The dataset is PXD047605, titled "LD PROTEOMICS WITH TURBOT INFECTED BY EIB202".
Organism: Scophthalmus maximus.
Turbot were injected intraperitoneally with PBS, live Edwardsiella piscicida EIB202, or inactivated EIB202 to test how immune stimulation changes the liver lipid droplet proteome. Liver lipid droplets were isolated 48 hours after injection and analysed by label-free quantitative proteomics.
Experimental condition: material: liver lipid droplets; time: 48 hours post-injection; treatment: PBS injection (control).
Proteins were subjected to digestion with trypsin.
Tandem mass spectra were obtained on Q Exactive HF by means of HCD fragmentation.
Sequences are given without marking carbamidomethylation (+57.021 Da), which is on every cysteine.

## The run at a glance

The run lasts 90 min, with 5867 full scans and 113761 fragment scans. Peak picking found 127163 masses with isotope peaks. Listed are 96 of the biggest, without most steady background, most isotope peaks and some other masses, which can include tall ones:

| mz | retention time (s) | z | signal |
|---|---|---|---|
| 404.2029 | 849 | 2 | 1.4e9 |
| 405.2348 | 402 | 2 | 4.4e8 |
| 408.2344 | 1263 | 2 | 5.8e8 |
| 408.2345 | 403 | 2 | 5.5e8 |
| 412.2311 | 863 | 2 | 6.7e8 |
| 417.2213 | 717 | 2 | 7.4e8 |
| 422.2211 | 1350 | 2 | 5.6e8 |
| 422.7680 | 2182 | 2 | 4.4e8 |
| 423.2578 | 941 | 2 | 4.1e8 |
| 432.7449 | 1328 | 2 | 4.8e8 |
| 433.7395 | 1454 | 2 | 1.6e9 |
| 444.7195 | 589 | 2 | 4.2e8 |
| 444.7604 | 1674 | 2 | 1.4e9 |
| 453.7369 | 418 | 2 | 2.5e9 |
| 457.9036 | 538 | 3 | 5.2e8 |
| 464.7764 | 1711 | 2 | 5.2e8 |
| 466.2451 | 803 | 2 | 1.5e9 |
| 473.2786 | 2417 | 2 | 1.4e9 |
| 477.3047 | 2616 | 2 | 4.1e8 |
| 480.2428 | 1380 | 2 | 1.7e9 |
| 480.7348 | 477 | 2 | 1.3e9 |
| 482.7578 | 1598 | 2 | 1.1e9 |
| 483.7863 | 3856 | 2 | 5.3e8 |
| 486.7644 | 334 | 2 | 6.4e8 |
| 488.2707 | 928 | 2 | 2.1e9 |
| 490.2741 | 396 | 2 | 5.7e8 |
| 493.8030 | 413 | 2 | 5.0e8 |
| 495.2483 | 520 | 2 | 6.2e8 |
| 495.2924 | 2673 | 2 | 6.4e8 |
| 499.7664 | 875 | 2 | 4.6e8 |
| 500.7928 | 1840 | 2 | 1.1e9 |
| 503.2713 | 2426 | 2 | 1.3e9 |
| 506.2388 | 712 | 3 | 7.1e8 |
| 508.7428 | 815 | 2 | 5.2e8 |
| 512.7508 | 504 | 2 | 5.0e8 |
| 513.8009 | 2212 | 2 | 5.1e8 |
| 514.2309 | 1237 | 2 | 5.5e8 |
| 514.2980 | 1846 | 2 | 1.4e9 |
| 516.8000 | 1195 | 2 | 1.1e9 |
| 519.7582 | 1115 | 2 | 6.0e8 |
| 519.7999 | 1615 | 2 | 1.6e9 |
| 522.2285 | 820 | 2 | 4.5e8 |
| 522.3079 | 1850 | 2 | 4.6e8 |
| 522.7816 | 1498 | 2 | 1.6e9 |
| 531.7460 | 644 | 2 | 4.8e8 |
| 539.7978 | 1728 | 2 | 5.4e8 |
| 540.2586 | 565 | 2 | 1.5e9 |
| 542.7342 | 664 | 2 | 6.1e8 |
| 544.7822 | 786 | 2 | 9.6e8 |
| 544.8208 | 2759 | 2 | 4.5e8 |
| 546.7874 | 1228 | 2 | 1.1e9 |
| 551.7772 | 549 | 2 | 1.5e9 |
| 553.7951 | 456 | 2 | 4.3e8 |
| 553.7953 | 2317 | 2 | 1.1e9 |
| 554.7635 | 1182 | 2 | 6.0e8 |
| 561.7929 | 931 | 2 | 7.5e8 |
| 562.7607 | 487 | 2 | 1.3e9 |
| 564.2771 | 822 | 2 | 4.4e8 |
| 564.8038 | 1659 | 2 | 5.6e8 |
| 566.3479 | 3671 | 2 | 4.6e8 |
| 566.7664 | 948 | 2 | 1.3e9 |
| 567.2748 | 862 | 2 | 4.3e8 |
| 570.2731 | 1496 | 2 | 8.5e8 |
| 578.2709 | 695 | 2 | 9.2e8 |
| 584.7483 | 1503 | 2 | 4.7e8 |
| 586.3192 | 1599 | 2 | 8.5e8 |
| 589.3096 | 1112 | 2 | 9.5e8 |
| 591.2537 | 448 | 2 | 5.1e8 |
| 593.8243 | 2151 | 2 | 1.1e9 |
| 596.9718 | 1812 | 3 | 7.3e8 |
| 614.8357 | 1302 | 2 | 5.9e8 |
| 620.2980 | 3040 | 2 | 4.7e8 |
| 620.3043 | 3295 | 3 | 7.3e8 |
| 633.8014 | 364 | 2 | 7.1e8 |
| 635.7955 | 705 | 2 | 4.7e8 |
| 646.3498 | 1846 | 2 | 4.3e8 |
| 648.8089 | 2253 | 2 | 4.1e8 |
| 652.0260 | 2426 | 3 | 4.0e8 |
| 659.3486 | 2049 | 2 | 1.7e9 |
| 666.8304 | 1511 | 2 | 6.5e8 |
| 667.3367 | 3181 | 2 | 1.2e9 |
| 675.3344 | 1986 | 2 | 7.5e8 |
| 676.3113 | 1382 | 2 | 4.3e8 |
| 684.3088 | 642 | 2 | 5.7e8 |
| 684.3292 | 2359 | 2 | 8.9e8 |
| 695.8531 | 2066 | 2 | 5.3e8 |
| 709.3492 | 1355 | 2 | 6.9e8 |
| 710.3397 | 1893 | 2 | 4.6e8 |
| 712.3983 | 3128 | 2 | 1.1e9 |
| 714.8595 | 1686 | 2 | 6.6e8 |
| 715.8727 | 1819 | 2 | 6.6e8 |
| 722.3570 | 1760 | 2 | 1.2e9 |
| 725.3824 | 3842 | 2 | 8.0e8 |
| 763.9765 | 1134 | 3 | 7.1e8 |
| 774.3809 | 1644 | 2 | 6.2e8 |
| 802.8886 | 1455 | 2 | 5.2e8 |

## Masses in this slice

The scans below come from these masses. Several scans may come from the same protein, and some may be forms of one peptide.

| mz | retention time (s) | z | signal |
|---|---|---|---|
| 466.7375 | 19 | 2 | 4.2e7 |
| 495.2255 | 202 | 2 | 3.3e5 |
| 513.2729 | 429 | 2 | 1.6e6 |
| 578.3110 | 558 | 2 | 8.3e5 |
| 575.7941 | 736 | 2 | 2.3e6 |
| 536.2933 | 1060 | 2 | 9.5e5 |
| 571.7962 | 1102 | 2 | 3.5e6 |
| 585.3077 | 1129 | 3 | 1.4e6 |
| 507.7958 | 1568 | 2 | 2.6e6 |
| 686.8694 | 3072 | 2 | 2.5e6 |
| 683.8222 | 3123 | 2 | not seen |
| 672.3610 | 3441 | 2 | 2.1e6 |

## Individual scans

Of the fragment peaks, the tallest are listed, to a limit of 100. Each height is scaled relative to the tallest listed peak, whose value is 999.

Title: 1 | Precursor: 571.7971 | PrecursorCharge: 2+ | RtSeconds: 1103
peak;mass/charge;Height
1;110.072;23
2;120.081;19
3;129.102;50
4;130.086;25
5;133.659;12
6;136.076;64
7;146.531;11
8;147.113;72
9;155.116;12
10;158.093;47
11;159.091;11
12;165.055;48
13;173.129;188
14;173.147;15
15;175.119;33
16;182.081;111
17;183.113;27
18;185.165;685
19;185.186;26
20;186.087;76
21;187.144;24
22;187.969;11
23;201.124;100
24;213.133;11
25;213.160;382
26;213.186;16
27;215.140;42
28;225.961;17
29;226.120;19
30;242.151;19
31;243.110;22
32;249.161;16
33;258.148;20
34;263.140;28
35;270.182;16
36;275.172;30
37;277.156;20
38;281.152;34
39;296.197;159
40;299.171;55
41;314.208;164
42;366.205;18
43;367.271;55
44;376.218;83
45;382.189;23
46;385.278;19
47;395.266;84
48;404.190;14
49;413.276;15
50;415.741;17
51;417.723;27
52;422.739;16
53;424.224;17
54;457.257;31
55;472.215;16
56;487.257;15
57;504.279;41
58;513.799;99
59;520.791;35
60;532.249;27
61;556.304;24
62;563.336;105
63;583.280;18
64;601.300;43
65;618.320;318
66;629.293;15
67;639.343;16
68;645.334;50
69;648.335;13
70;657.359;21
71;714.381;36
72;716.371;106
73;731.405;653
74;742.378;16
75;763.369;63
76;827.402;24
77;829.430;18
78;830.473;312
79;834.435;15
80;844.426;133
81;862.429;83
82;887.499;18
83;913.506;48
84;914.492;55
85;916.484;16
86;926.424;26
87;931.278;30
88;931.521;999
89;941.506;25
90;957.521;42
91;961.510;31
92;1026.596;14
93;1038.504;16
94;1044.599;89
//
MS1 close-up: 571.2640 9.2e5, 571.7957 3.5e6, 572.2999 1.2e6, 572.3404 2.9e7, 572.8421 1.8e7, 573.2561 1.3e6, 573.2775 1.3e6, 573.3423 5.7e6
Peptide: NALQALQNDR (confidence 90%)
Source protein: Golgin B1 (F2P81_019065, A0A6A4SDU3)
Explained peaks:
ion	m/z
y1	175.119
y3	404.190
y4	532.249
y5	645.334
y6	716.371
y7	844.426
y8	957.521
b2	186.087
b3	299.171
y7-NH3	827.402
a2	158.093
Apparently also in the isolation window: VLTVINQTQK [z=2] - y1 147.113, b2 213.160, y2 275.172, b3 314.208, y3 376.218, b4 413.276, y4 504.279, y5 618.320, y6 731.405, y7 830.473, y8 931.521

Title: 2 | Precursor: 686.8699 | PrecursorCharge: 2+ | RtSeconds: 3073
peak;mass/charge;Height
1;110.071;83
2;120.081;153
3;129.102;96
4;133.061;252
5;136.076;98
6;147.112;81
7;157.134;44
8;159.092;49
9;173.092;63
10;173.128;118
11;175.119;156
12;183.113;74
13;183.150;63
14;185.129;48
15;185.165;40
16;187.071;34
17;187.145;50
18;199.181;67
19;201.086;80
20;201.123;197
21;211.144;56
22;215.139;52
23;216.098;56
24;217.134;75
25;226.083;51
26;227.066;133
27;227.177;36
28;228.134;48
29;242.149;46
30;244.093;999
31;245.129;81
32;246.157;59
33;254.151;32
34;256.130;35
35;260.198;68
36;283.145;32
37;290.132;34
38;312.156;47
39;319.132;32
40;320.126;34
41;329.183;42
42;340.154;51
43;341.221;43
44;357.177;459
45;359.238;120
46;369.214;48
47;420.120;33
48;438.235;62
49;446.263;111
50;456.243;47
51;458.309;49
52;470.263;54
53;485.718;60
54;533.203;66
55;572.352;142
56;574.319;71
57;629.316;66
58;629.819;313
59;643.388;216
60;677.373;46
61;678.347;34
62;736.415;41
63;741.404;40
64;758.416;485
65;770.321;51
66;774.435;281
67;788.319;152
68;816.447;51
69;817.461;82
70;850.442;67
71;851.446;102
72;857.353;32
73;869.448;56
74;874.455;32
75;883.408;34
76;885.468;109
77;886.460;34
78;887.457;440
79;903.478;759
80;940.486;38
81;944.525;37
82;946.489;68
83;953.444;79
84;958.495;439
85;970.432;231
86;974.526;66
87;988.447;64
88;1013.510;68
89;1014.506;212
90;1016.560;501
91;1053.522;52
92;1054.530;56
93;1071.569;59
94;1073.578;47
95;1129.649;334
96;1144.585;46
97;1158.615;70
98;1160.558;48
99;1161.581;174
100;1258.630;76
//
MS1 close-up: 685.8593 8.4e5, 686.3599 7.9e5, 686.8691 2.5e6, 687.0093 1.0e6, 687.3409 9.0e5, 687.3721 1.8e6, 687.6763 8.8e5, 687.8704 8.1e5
Peptide: DQLIESLQGELK (confidence 99%)
Source protein: Golgin B1 (F2P81_019065, A0A6A4SDU3)
Explained peaks:
ion	m/z
y1	147.112
y2	260.198
y4	446.263
y5	574.319
y7	774.435
y8	903.478
y9	1016.560
y10	1129.649
b2	244.093
b3	357.177
b4	470.263
y1-H2O	129.102
y8-H2O	885.468
y8-NH3	886.460
b2-H2O	226.083
b2-NH3	227.066
b3-NH3	340.154
a2	216.098
a3	329.183

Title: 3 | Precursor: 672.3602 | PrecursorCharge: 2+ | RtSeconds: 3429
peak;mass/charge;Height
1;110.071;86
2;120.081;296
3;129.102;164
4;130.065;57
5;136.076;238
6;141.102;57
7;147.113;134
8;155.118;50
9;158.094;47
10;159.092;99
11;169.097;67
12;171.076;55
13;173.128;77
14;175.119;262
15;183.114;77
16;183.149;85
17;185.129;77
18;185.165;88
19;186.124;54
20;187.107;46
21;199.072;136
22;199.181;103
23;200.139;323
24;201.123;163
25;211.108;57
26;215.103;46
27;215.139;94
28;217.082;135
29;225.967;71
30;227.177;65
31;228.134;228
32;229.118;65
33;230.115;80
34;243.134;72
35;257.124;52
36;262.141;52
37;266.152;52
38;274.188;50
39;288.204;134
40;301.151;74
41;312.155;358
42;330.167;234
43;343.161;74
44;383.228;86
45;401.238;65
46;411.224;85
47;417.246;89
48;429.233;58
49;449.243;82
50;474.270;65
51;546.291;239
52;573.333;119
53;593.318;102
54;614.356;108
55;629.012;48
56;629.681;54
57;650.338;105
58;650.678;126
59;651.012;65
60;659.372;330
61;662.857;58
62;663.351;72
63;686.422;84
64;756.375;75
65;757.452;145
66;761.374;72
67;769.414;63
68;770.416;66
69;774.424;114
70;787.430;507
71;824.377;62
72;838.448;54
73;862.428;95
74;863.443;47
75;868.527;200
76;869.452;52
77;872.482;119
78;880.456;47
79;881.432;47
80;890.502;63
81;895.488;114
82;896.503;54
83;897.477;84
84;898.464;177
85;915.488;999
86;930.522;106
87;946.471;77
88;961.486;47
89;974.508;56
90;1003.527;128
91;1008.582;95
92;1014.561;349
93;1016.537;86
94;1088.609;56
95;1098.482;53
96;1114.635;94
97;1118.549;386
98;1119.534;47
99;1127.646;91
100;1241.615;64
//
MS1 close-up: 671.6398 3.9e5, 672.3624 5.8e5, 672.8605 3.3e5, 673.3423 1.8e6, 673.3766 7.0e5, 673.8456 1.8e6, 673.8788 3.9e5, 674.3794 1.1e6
Peptide: ESLVQQIEELR (confidence 99%)
Source protein: Golgin B1 (F2P81_019065, A0A6A4SDU3)
Explained peaks:
ion	m/z
y1	175.119
y2	288.204
y3	417.246
y4	546.291
y5	659.372
y6	787.430
y7	915.488
y8	1014.561
y9	1127.646
b2	217.082
b3	330.167
b4	429.233
y1-NH3	158.094
y6-H2O	769.414
y7-H2O	897.477
y7-NH3	898.464
y7-H2O++	449.243
b2-H2O	199.072
b3-H2O	312.155
b4-H2O	411.224
a4	401.238
p-H2O++	663.351

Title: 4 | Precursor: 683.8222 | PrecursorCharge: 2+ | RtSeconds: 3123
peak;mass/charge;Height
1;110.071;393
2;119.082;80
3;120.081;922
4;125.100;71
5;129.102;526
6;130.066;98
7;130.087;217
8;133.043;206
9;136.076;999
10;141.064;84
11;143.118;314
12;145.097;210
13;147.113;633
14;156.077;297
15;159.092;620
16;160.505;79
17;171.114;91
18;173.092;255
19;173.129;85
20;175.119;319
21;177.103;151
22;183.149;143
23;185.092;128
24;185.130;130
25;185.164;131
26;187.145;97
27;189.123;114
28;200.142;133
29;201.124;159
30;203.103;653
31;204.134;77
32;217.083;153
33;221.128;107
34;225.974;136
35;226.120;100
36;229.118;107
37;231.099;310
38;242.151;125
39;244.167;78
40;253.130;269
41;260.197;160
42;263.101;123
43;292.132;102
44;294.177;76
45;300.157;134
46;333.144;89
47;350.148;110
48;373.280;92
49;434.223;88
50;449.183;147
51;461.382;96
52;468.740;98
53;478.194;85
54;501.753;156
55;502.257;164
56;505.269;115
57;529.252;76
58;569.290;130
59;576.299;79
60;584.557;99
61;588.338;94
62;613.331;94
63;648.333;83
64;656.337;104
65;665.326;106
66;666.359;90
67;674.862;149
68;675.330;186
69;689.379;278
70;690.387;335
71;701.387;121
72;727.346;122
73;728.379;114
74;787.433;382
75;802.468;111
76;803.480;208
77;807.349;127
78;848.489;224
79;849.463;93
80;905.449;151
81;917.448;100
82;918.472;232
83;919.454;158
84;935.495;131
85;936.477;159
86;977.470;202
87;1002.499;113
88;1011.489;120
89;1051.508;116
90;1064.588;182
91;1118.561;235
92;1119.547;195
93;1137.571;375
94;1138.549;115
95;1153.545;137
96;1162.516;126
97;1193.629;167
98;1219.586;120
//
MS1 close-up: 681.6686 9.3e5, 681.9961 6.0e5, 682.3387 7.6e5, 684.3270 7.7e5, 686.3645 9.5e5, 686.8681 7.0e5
Peptide: FDWMAQAEQLK (confidence 80%)
Source protein: Golgin B1 (F2P81_019065, A0A6A4SDU3), if the peptide is right
Explained peaks:
ion	m/z
y1	147.113
y2	260.197
y5	588.338
y7	787.433
y8	918.472
y10	1219.586
b2	263.101
b3	449.183
y1-H2O	129.102
y1-NH3	130.087
imm F	120.081
imm W	159.092

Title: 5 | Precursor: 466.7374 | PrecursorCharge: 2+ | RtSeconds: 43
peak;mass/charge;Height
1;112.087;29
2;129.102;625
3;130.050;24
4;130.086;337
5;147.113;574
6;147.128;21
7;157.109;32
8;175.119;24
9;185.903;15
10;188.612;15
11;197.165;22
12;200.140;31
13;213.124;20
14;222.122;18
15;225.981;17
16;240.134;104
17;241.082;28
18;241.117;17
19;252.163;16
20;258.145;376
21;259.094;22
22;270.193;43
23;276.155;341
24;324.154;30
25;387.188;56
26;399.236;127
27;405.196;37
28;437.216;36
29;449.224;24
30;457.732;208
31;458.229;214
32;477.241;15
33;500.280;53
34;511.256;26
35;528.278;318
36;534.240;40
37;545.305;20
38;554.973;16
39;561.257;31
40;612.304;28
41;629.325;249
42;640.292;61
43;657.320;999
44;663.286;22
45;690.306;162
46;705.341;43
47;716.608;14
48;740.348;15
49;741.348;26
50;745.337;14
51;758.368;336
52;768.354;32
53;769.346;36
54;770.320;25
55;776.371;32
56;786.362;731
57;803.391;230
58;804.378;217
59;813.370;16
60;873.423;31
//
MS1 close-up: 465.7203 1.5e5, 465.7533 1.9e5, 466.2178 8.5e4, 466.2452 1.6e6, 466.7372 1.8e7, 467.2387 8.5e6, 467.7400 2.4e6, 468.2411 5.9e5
Peptide: RLEEEEK (confidence 98%)
Source protein: Golgin B1 (F2P81_019065, A0A6A4SDU3)
Explained peaks:
ion	m/z
y1	147.113
y2	276.155
y3	405.196
y4	534.240
y5	663.286
y6	776.371
b2	270.193
b3	399.236
b4	528.278
b5	657.320
b6	786.362
y1-H2O	129.102
y1-NH3	130.086
y2-H2O	258.145
y3-H2O	387.188
b4-NH3	511.256
b5-NH3	640.292
b6-H2O	768.354
a4	500.280
a5	629.325
a6	758.368
p-H2O++	457.732
p-NH3++	458.229
EE-H2O internal	241.082
EE internal	259.094
imm R-NH3	112.087

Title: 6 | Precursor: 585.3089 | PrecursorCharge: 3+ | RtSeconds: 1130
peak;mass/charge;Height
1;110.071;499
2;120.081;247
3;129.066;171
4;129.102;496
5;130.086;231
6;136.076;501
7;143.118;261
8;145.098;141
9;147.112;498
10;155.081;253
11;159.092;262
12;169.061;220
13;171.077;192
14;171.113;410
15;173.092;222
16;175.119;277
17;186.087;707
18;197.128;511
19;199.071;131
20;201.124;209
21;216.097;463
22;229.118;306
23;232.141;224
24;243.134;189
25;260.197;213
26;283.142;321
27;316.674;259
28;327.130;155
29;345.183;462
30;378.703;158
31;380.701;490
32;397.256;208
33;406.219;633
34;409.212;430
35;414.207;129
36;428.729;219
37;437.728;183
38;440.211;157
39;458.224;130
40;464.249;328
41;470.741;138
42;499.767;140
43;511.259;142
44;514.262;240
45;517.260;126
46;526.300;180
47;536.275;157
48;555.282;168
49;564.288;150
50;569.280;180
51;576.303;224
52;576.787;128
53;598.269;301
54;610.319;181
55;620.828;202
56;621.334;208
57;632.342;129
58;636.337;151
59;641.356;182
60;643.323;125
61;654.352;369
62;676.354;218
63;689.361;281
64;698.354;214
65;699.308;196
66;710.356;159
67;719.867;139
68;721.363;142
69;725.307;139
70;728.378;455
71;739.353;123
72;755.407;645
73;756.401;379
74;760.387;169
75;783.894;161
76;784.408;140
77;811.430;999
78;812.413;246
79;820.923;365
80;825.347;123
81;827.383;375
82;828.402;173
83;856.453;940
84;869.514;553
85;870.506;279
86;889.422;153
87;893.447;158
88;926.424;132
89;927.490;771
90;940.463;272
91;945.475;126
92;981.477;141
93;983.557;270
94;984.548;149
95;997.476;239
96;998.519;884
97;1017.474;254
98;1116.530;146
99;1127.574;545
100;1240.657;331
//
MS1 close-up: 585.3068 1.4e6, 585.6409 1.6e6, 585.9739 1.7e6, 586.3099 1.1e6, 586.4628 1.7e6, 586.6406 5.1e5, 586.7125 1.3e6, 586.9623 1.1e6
Peptide: LGQSQLEAATTQEHLK (confidence 99%)
Source protein: Golgin B1 (F2P81_019065, A0A6A4SDU3)
Explained peaks:
ion	m/z
y1	147.112
y2	260.197
y3	397.256
y4	526.300
y5	654.352
y6	755.407
y7	856.453
y7++	428.729
y8	927.490
y8++	464.249
y9	998.519
y9++	499.767
y10	1127.574
y10++	564.288
y11	1240.657
y11++	620.828
y13++	728.378
y15++	820.923
b2	171.113
b5	514.262
y1-H2O	129.102
y1-NH3	130.086
y5-H2O	636.337
y10-H2O++	555.282
y12-NH3++	676.354
y13-NH3++	719.867
y14-NH3++	783.894
y15-NH3++	812.413
b6-NH3	610.319
b7-NH3	739.353
a2	143.118
SQLE internal	458.224
imm H	110.071
y11++ iso1	621.334

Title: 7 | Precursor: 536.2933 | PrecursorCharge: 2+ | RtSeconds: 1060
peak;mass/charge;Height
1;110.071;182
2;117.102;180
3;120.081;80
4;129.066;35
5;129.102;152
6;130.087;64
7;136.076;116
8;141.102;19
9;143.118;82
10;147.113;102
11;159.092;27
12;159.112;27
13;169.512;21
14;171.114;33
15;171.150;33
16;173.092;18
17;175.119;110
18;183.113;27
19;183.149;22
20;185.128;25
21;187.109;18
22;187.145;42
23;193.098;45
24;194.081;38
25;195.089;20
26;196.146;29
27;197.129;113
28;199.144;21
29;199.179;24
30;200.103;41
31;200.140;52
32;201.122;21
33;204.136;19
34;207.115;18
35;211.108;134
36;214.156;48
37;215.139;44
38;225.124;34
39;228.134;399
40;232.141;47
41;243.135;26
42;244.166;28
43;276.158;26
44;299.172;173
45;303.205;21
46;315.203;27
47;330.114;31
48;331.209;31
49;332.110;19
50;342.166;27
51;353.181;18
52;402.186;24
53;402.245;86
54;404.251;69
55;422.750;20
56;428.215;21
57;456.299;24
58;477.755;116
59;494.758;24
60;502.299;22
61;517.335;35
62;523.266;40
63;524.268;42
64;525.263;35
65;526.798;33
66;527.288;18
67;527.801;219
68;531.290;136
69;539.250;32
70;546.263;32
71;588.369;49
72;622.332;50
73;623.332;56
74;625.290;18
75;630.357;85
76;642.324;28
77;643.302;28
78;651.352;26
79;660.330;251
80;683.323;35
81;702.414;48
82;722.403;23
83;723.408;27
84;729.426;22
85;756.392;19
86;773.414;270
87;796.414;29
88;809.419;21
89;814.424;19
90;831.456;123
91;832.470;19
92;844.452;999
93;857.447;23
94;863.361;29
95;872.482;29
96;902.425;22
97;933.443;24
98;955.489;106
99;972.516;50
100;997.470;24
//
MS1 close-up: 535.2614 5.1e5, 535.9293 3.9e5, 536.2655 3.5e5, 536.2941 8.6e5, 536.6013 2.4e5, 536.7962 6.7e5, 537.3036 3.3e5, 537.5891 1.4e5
Peptide: VQALEEAVGR (confidence 99%)
Source protein: Golgin B1 (F2P81_019065, A0A6A4SDU3)
Explained peaks:
ion	m/z
y1	175.119
y2	232.141
y3	331.209
y4	402.245
y5	531.290
y6	660.330
y7	773.414
y8	844.452
y9	972.516
b2	228.134
b3	299.172
y6-H2O	642.324
y6-NH3	643.302
y7-NH3	756.392
y9-NH3	955.489
y9-H2O++	477.755
b2-NH3	211.108
b5-NH3	524.268
a2	200.140
p-H2O++	527.288
AV-CO internal	143.118
AV internal	171.114
AL internal	185.128
QA internal	200.103
LE-CO internal	215.139
LE-H2O internal	225.124
LE internal	243.135

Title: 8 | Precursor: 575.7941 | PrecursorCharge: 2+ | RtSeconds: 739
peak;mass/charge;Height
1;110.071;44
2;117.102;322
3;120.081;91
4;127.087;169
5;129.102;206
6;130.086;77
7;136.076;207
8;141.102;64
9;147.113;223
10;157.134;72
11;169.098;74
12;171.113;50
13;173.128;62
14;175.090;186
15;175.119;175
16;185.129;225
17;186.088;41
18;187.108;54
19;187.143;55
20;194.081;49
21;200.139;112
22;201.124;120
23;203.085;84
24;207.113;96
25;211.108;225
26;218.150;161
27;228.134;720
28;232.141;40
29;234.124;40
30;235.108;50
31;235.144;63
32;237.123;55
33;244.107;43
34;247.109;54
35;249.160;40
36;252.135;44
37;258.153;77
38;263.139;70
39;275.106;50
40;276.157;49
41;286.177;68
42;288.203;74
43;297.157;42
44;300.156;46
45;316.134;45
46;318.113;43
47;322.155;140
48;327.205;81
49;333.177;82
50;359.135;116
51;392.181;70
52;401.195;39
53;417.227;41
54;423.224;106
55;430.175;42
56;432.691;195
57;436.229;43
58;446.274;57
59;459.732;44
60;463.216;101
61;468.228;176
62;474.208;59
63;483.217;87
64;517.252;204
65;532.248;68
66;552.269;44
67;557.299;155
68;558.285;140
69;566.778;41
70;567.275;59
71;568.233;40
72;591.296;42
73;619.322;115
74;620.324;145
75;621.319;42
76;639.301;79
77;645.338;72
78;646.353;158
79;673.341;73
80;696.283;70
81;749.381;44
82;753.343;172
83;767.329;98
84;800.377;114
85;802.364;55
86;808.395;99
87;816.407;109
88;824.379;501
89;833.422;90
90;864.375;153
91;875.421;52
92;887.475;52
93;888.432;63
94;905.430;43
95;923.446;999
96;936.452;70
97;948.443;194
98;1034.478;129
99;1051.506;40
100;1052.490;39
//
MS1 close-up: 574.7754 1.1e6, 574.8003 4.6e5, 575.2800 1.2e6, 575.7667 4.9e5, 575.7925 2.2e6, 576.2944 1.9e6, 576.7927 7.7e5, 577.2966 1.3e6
Peptide: VQVANSEFEK (confidence 90%)
Source protein: Golgin B1 (F2P81_019065, A0A6A4SDU3)
Explained peaks:
ion	m/z
y1	147.113
y2	276.157
y3	423.224
y4	552.269
y5	639.301
y6	753.343
y7	824.379
y8	923.446
y9	1051.506
b2	228.134
b3	327.205
b8	875.421
y1-H2O	129.102
y1-NH3	130.086
y8-H2O	905.430
y9-NH3	1034.478
y9-H2O++	517.252
b2-NH3	211.108
a2	200.139
p-NH3++	567.275
imm F	120.081

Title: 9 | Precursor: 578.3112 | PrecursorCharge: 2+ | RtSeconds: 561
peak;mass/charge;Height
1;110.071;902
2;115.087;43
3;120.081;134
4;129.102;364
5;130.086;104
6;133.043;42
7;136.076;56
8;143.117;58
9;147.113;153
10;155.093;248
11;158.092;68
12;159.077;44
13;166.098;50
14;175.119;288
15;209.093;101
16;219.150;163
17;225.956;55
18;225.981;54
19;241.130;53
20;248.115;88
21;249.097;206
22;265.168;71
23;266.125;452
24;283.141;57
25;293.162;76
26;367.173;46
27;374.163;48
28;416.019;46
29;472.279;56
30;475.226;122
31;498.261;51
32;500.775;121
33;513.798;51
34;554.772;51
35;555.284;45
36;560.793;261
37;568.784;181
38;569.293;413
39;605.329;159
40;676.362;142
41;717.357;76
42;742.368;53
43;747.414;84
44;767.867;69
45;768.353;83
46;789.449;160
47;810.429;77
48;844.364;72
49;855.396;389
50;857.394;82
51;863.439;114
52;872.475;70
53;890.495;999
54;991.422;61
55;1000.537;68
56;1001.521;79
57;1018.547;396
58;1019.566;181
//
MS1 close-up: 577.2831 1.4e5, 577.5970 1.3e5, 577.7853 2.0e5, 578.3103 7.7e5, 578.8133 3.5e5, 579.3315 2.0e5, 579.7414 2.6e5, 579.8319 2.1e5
Peptide: HQTLATLSER (confidence 99%)
Source protein: Golgin B1 (F2P81_019065, A0A6A4SDU3)
Explained peaks:
ion	m/z
y1	175.119
y5	605.329
y6	676.362
y7	789.449
y8	890.495
y9	1018.547
b2	266.125
b3	367.173
y1-NH3	158.092
y3-NH3	374.163
y8-H2O	872.475
y9-H2O	1000.537
y9-NH3	1001.521
y9-H2O++	500.775
b2-H2O	248.115
b2-NH3	249.097
b7-H2O	747.414
imm H	110.071

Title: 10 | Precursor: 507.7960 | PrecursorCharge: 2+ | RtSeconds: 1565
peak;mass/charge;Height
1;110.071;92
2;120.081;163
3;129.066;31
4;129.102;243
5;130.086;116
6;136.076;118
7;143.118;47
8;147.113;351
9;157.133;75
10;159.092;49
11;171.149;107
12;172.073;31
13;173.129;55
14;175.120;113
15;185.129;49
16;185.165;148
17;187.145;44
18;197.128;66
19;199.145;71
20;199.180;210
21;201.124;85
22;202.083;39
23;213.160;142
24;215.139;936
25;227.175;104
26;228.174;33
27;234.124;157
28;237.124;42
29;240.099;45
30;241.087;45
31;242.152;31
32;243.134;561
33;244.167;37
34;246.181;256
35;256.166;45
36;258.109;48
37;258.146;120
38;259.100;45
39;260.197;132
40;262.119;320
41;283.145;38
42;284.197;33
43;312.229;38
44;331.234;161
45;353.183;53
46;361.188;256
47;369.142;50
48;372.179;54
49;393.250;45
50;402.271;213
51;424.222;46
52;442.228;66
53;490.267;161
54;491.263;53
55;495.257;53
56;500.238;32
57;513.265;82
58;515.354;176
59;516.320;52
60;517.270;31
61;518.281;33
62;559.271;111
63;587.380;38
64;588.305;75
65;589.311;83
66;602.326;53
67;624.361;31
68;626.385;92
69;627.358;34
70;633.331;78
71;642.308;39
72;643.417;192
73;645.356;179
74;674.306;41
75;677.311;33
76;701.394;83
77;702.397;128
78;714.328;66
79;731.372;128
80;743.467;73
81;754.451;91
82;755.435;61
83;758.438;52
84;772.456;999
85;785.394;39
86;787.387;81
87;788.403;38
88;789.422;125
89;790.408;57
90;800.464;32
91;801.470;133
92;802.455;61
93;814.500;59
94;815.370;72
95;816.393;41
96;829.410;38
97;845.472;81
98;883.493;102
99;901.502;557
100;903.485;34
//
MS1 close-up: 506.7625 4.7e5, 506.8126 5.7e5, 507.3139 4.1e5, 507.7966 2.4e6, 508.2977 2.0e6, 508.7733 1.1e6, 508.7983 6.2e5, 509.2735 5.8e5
Peptide: LEEQLAALK (confidence 99%)
Source protein: Golgin B1 (F2P81_019065, A0A6A4SDU3)
Explained peaks:
ion	m/z
y1	147.113
y2	260.197
y3	331.234
y4	402.271
y5	515.354
y6	643.417
y7	772.456
y8	901.502
b2	243.134
b3	372.179
b4	500.238
y1-H2O	129.102
y1-NH3	130.086
y6-NH3	626.385
y7-H2O	754.451
y7-NH3	755.435
y8-H2O	883.493
a2	215.139
LA-CO internal	157.133
LA internal	185.129
EQ-H2O internal	240.099
QL internal	242.152
LAA internal	256.166
EQ internal	258.109
EQLA internal	442.228
Apparently also in the isolation window: LVVLASASPR [z=2] - y1 175.120, b2 213.160, b3 312.229, y5 517.270, y7 701.394, y8 800.464

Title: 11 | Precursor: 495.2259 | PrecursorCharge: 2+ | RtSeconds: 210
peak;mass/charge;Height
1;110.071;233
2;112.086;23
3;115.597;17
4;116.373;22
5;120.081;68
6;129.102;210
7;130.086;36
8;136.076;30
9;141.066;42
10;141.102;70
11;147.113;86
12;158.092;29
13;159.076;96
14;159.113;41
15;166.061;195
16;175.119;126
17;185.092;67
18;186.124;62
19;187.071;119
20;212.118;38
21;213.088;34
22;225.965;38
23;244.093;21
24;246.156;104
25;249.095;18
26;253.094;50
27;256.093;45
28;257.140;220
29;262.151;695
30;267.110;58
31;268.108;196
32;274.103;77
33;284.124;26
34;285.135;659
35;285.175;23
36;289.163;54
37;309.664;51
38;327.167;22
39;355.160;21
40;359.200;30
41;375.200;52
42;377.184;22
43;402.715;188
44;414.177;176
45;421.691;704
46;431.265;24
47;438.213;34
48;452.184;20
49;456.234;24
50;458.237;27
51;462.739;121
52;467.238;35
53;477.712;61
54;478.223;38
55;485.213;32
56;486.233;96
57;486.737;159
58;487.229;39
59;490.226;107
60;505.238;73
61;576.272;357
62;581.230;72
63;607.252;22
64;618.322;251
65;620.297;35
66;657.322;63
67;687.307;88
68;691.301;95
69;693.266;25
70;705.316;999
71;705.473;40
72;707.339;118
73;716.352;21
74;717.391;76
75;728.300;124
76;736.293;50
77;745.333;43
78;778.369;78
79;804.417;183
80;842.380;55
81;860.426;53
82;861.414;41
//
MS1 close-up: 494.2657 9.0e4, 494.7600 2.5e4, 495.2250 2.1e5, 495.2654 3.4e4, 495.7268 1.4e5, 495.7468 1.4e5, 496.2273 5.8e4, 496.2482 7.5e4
Peptide: FHEAQDSR (confidence 99%)
Source protein: Golgin B1 (F2P81_019065, A0A6A4SDU3)
Explained peaks:
ion	m/z
y1	175.119
y2	262.151
y4	505.238
y5	576.272
y6	705.316
y7	842.380
y7++	421.691
b2	285.135
b3	414.177
b4	485.213
b6	728.300
y1-NH3	158.092
y4-H2O	487.229
y6-H2O	687.307
a2	257.140
QD internal	244.093
HE internal	267.110
imm H	110.071
imm R-NH3	112.086
imm F	120.081
Apparently also in the isolation window: GESVKDEAR [z=2] - b2 187.071, y2 246.156, b3 274.103, y3 375.200, y4 490.226, y5 618.322, y6 717.391, b7 745.333, y7 804.417

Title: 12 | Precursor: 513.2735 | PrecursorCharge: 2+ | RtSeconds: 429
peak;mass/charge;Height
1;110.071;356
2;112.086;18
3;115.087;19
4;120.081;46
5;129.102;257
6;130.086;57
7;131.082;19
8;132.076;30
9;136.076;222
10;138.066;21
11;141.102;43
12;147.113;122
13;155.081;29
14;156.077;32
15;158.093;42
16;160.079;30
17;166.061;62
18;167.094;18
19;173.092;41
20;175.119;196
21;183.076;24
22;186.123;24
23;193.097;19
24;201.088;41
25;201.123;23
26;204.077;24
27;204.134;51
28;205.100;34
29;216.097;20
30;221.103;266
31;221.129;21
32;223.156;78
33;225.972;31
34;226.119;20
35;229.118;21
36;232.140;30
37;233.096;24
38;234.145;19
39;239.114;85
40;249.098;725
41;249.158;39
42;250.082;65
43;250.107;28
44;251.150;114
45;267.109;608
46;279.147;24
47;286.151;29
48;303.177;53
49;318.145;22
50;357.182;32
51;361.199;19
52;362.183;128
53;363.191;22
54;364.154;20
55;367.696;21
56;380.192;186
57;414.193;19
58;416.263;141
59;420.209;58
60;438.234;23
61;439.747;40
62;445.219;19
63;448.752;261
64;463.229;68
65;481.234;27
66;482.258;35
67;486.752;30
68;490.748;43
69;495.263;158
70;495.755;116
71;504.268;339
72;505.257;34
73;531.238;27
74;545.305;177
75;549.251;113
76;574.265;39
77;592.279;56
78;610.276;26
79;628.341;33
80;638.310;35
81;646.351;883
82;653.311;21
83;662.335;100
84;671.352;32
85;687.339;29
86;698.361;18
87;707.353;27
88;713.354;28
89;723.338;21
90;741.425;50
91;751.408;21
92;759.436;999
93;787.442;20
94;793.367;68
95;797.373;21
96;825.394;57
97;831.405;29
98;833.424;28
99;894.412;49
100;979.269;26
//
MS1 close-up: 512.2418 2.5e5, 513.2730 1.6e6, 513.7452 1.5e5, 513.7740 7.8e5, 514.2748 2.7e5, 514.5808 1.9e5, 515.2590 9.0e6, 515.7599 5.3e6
Peptide: EHLTELQR (confidence 99%)
Source protein: Golgin B1 (F2P81_019065, A0A6A4SDU3)
Explained peaks:
ion	m/z
y1	175.119
y2	303.177
y3	416.263
y4	545.305
y5	646.351
y6	759.436
y7++	448.752
b2	267.109
b3	380.192
b4	481.234
b5	610.276
b6++	362.183
y1-NH3	158.093
y2-NH3	286.151
y5-H2O	628.341
y6-H2O	741.425
y7-H2O++	439.747
b2-H2O	249.098
b4-H2O	463.229
b5-H2O	592.279
b7-H2O	833.424
a2	239.114
p-H2O++	504.268
HL-CO internal	223.156
HL internal	251.150
imm H	110.071
imm R-NH3	112.086

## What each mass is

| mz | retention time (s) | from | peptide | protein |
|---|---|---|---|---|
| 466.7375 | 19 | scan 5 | RLEEEEK | Golgin B1 (A0A6A4SDU3) |
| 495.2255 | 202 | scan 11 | FHEAQDSR | Golgin B1 (A0A6A4SDU3) |
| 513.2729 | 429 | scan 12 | EHLTELQR | Golgin B1 (A0A6A4SDU3) |
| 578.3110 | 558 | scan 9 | HQTLATLSER | Golgin B1 (A0A6A4SDU3) |
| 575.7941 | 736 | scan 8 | VQVANSEFEK | Golgin B1 (A0A6A4SDU3) |
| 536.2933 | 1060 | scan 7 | VQALEEAVGR | Golgin B1 (A0A6A4SDU3) |
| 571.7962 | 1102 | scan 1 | NALQALQNDR | Golgin B1 (A0A6A4SDU3) |
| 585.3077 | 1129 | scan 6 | LGQSQLEAATTQEHLK | Golgin B1 (A0A6A4SDU3) |
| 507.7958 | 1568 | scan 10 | LEEQLAALK | Golgin B1 (A0A6A4SDU3) |
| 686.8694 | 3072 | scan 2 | DQLIESLQGELK | Golgin B1 (A0A6A4SDU3) |
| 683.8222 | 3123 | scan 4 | FDWMAQAEQLK (uncertain) | Golgin B1 (A0A6A4SDU3), if the peptide is right |
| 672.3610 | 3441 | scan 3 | ESLVQQIEELR | Golgin B1 (A0A6A4SDU3) |

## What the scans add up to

- Scans 1, 2, 3, 5, 6, 7, 8, 9, 10, 11 and 12: 11 peptides of Golgin B1 (F2P81_019065, A0A6A4SDU3). These scans cover residues 1189-1196, 1330-1339, 1461-1472, 1729-1737, 1748-1758, 1961-1968, 2085-2100, 2289-2295, 2339-2348, 2763-2772 and 2855-2864 of its 3338 residues. Scan 4 may belong here too.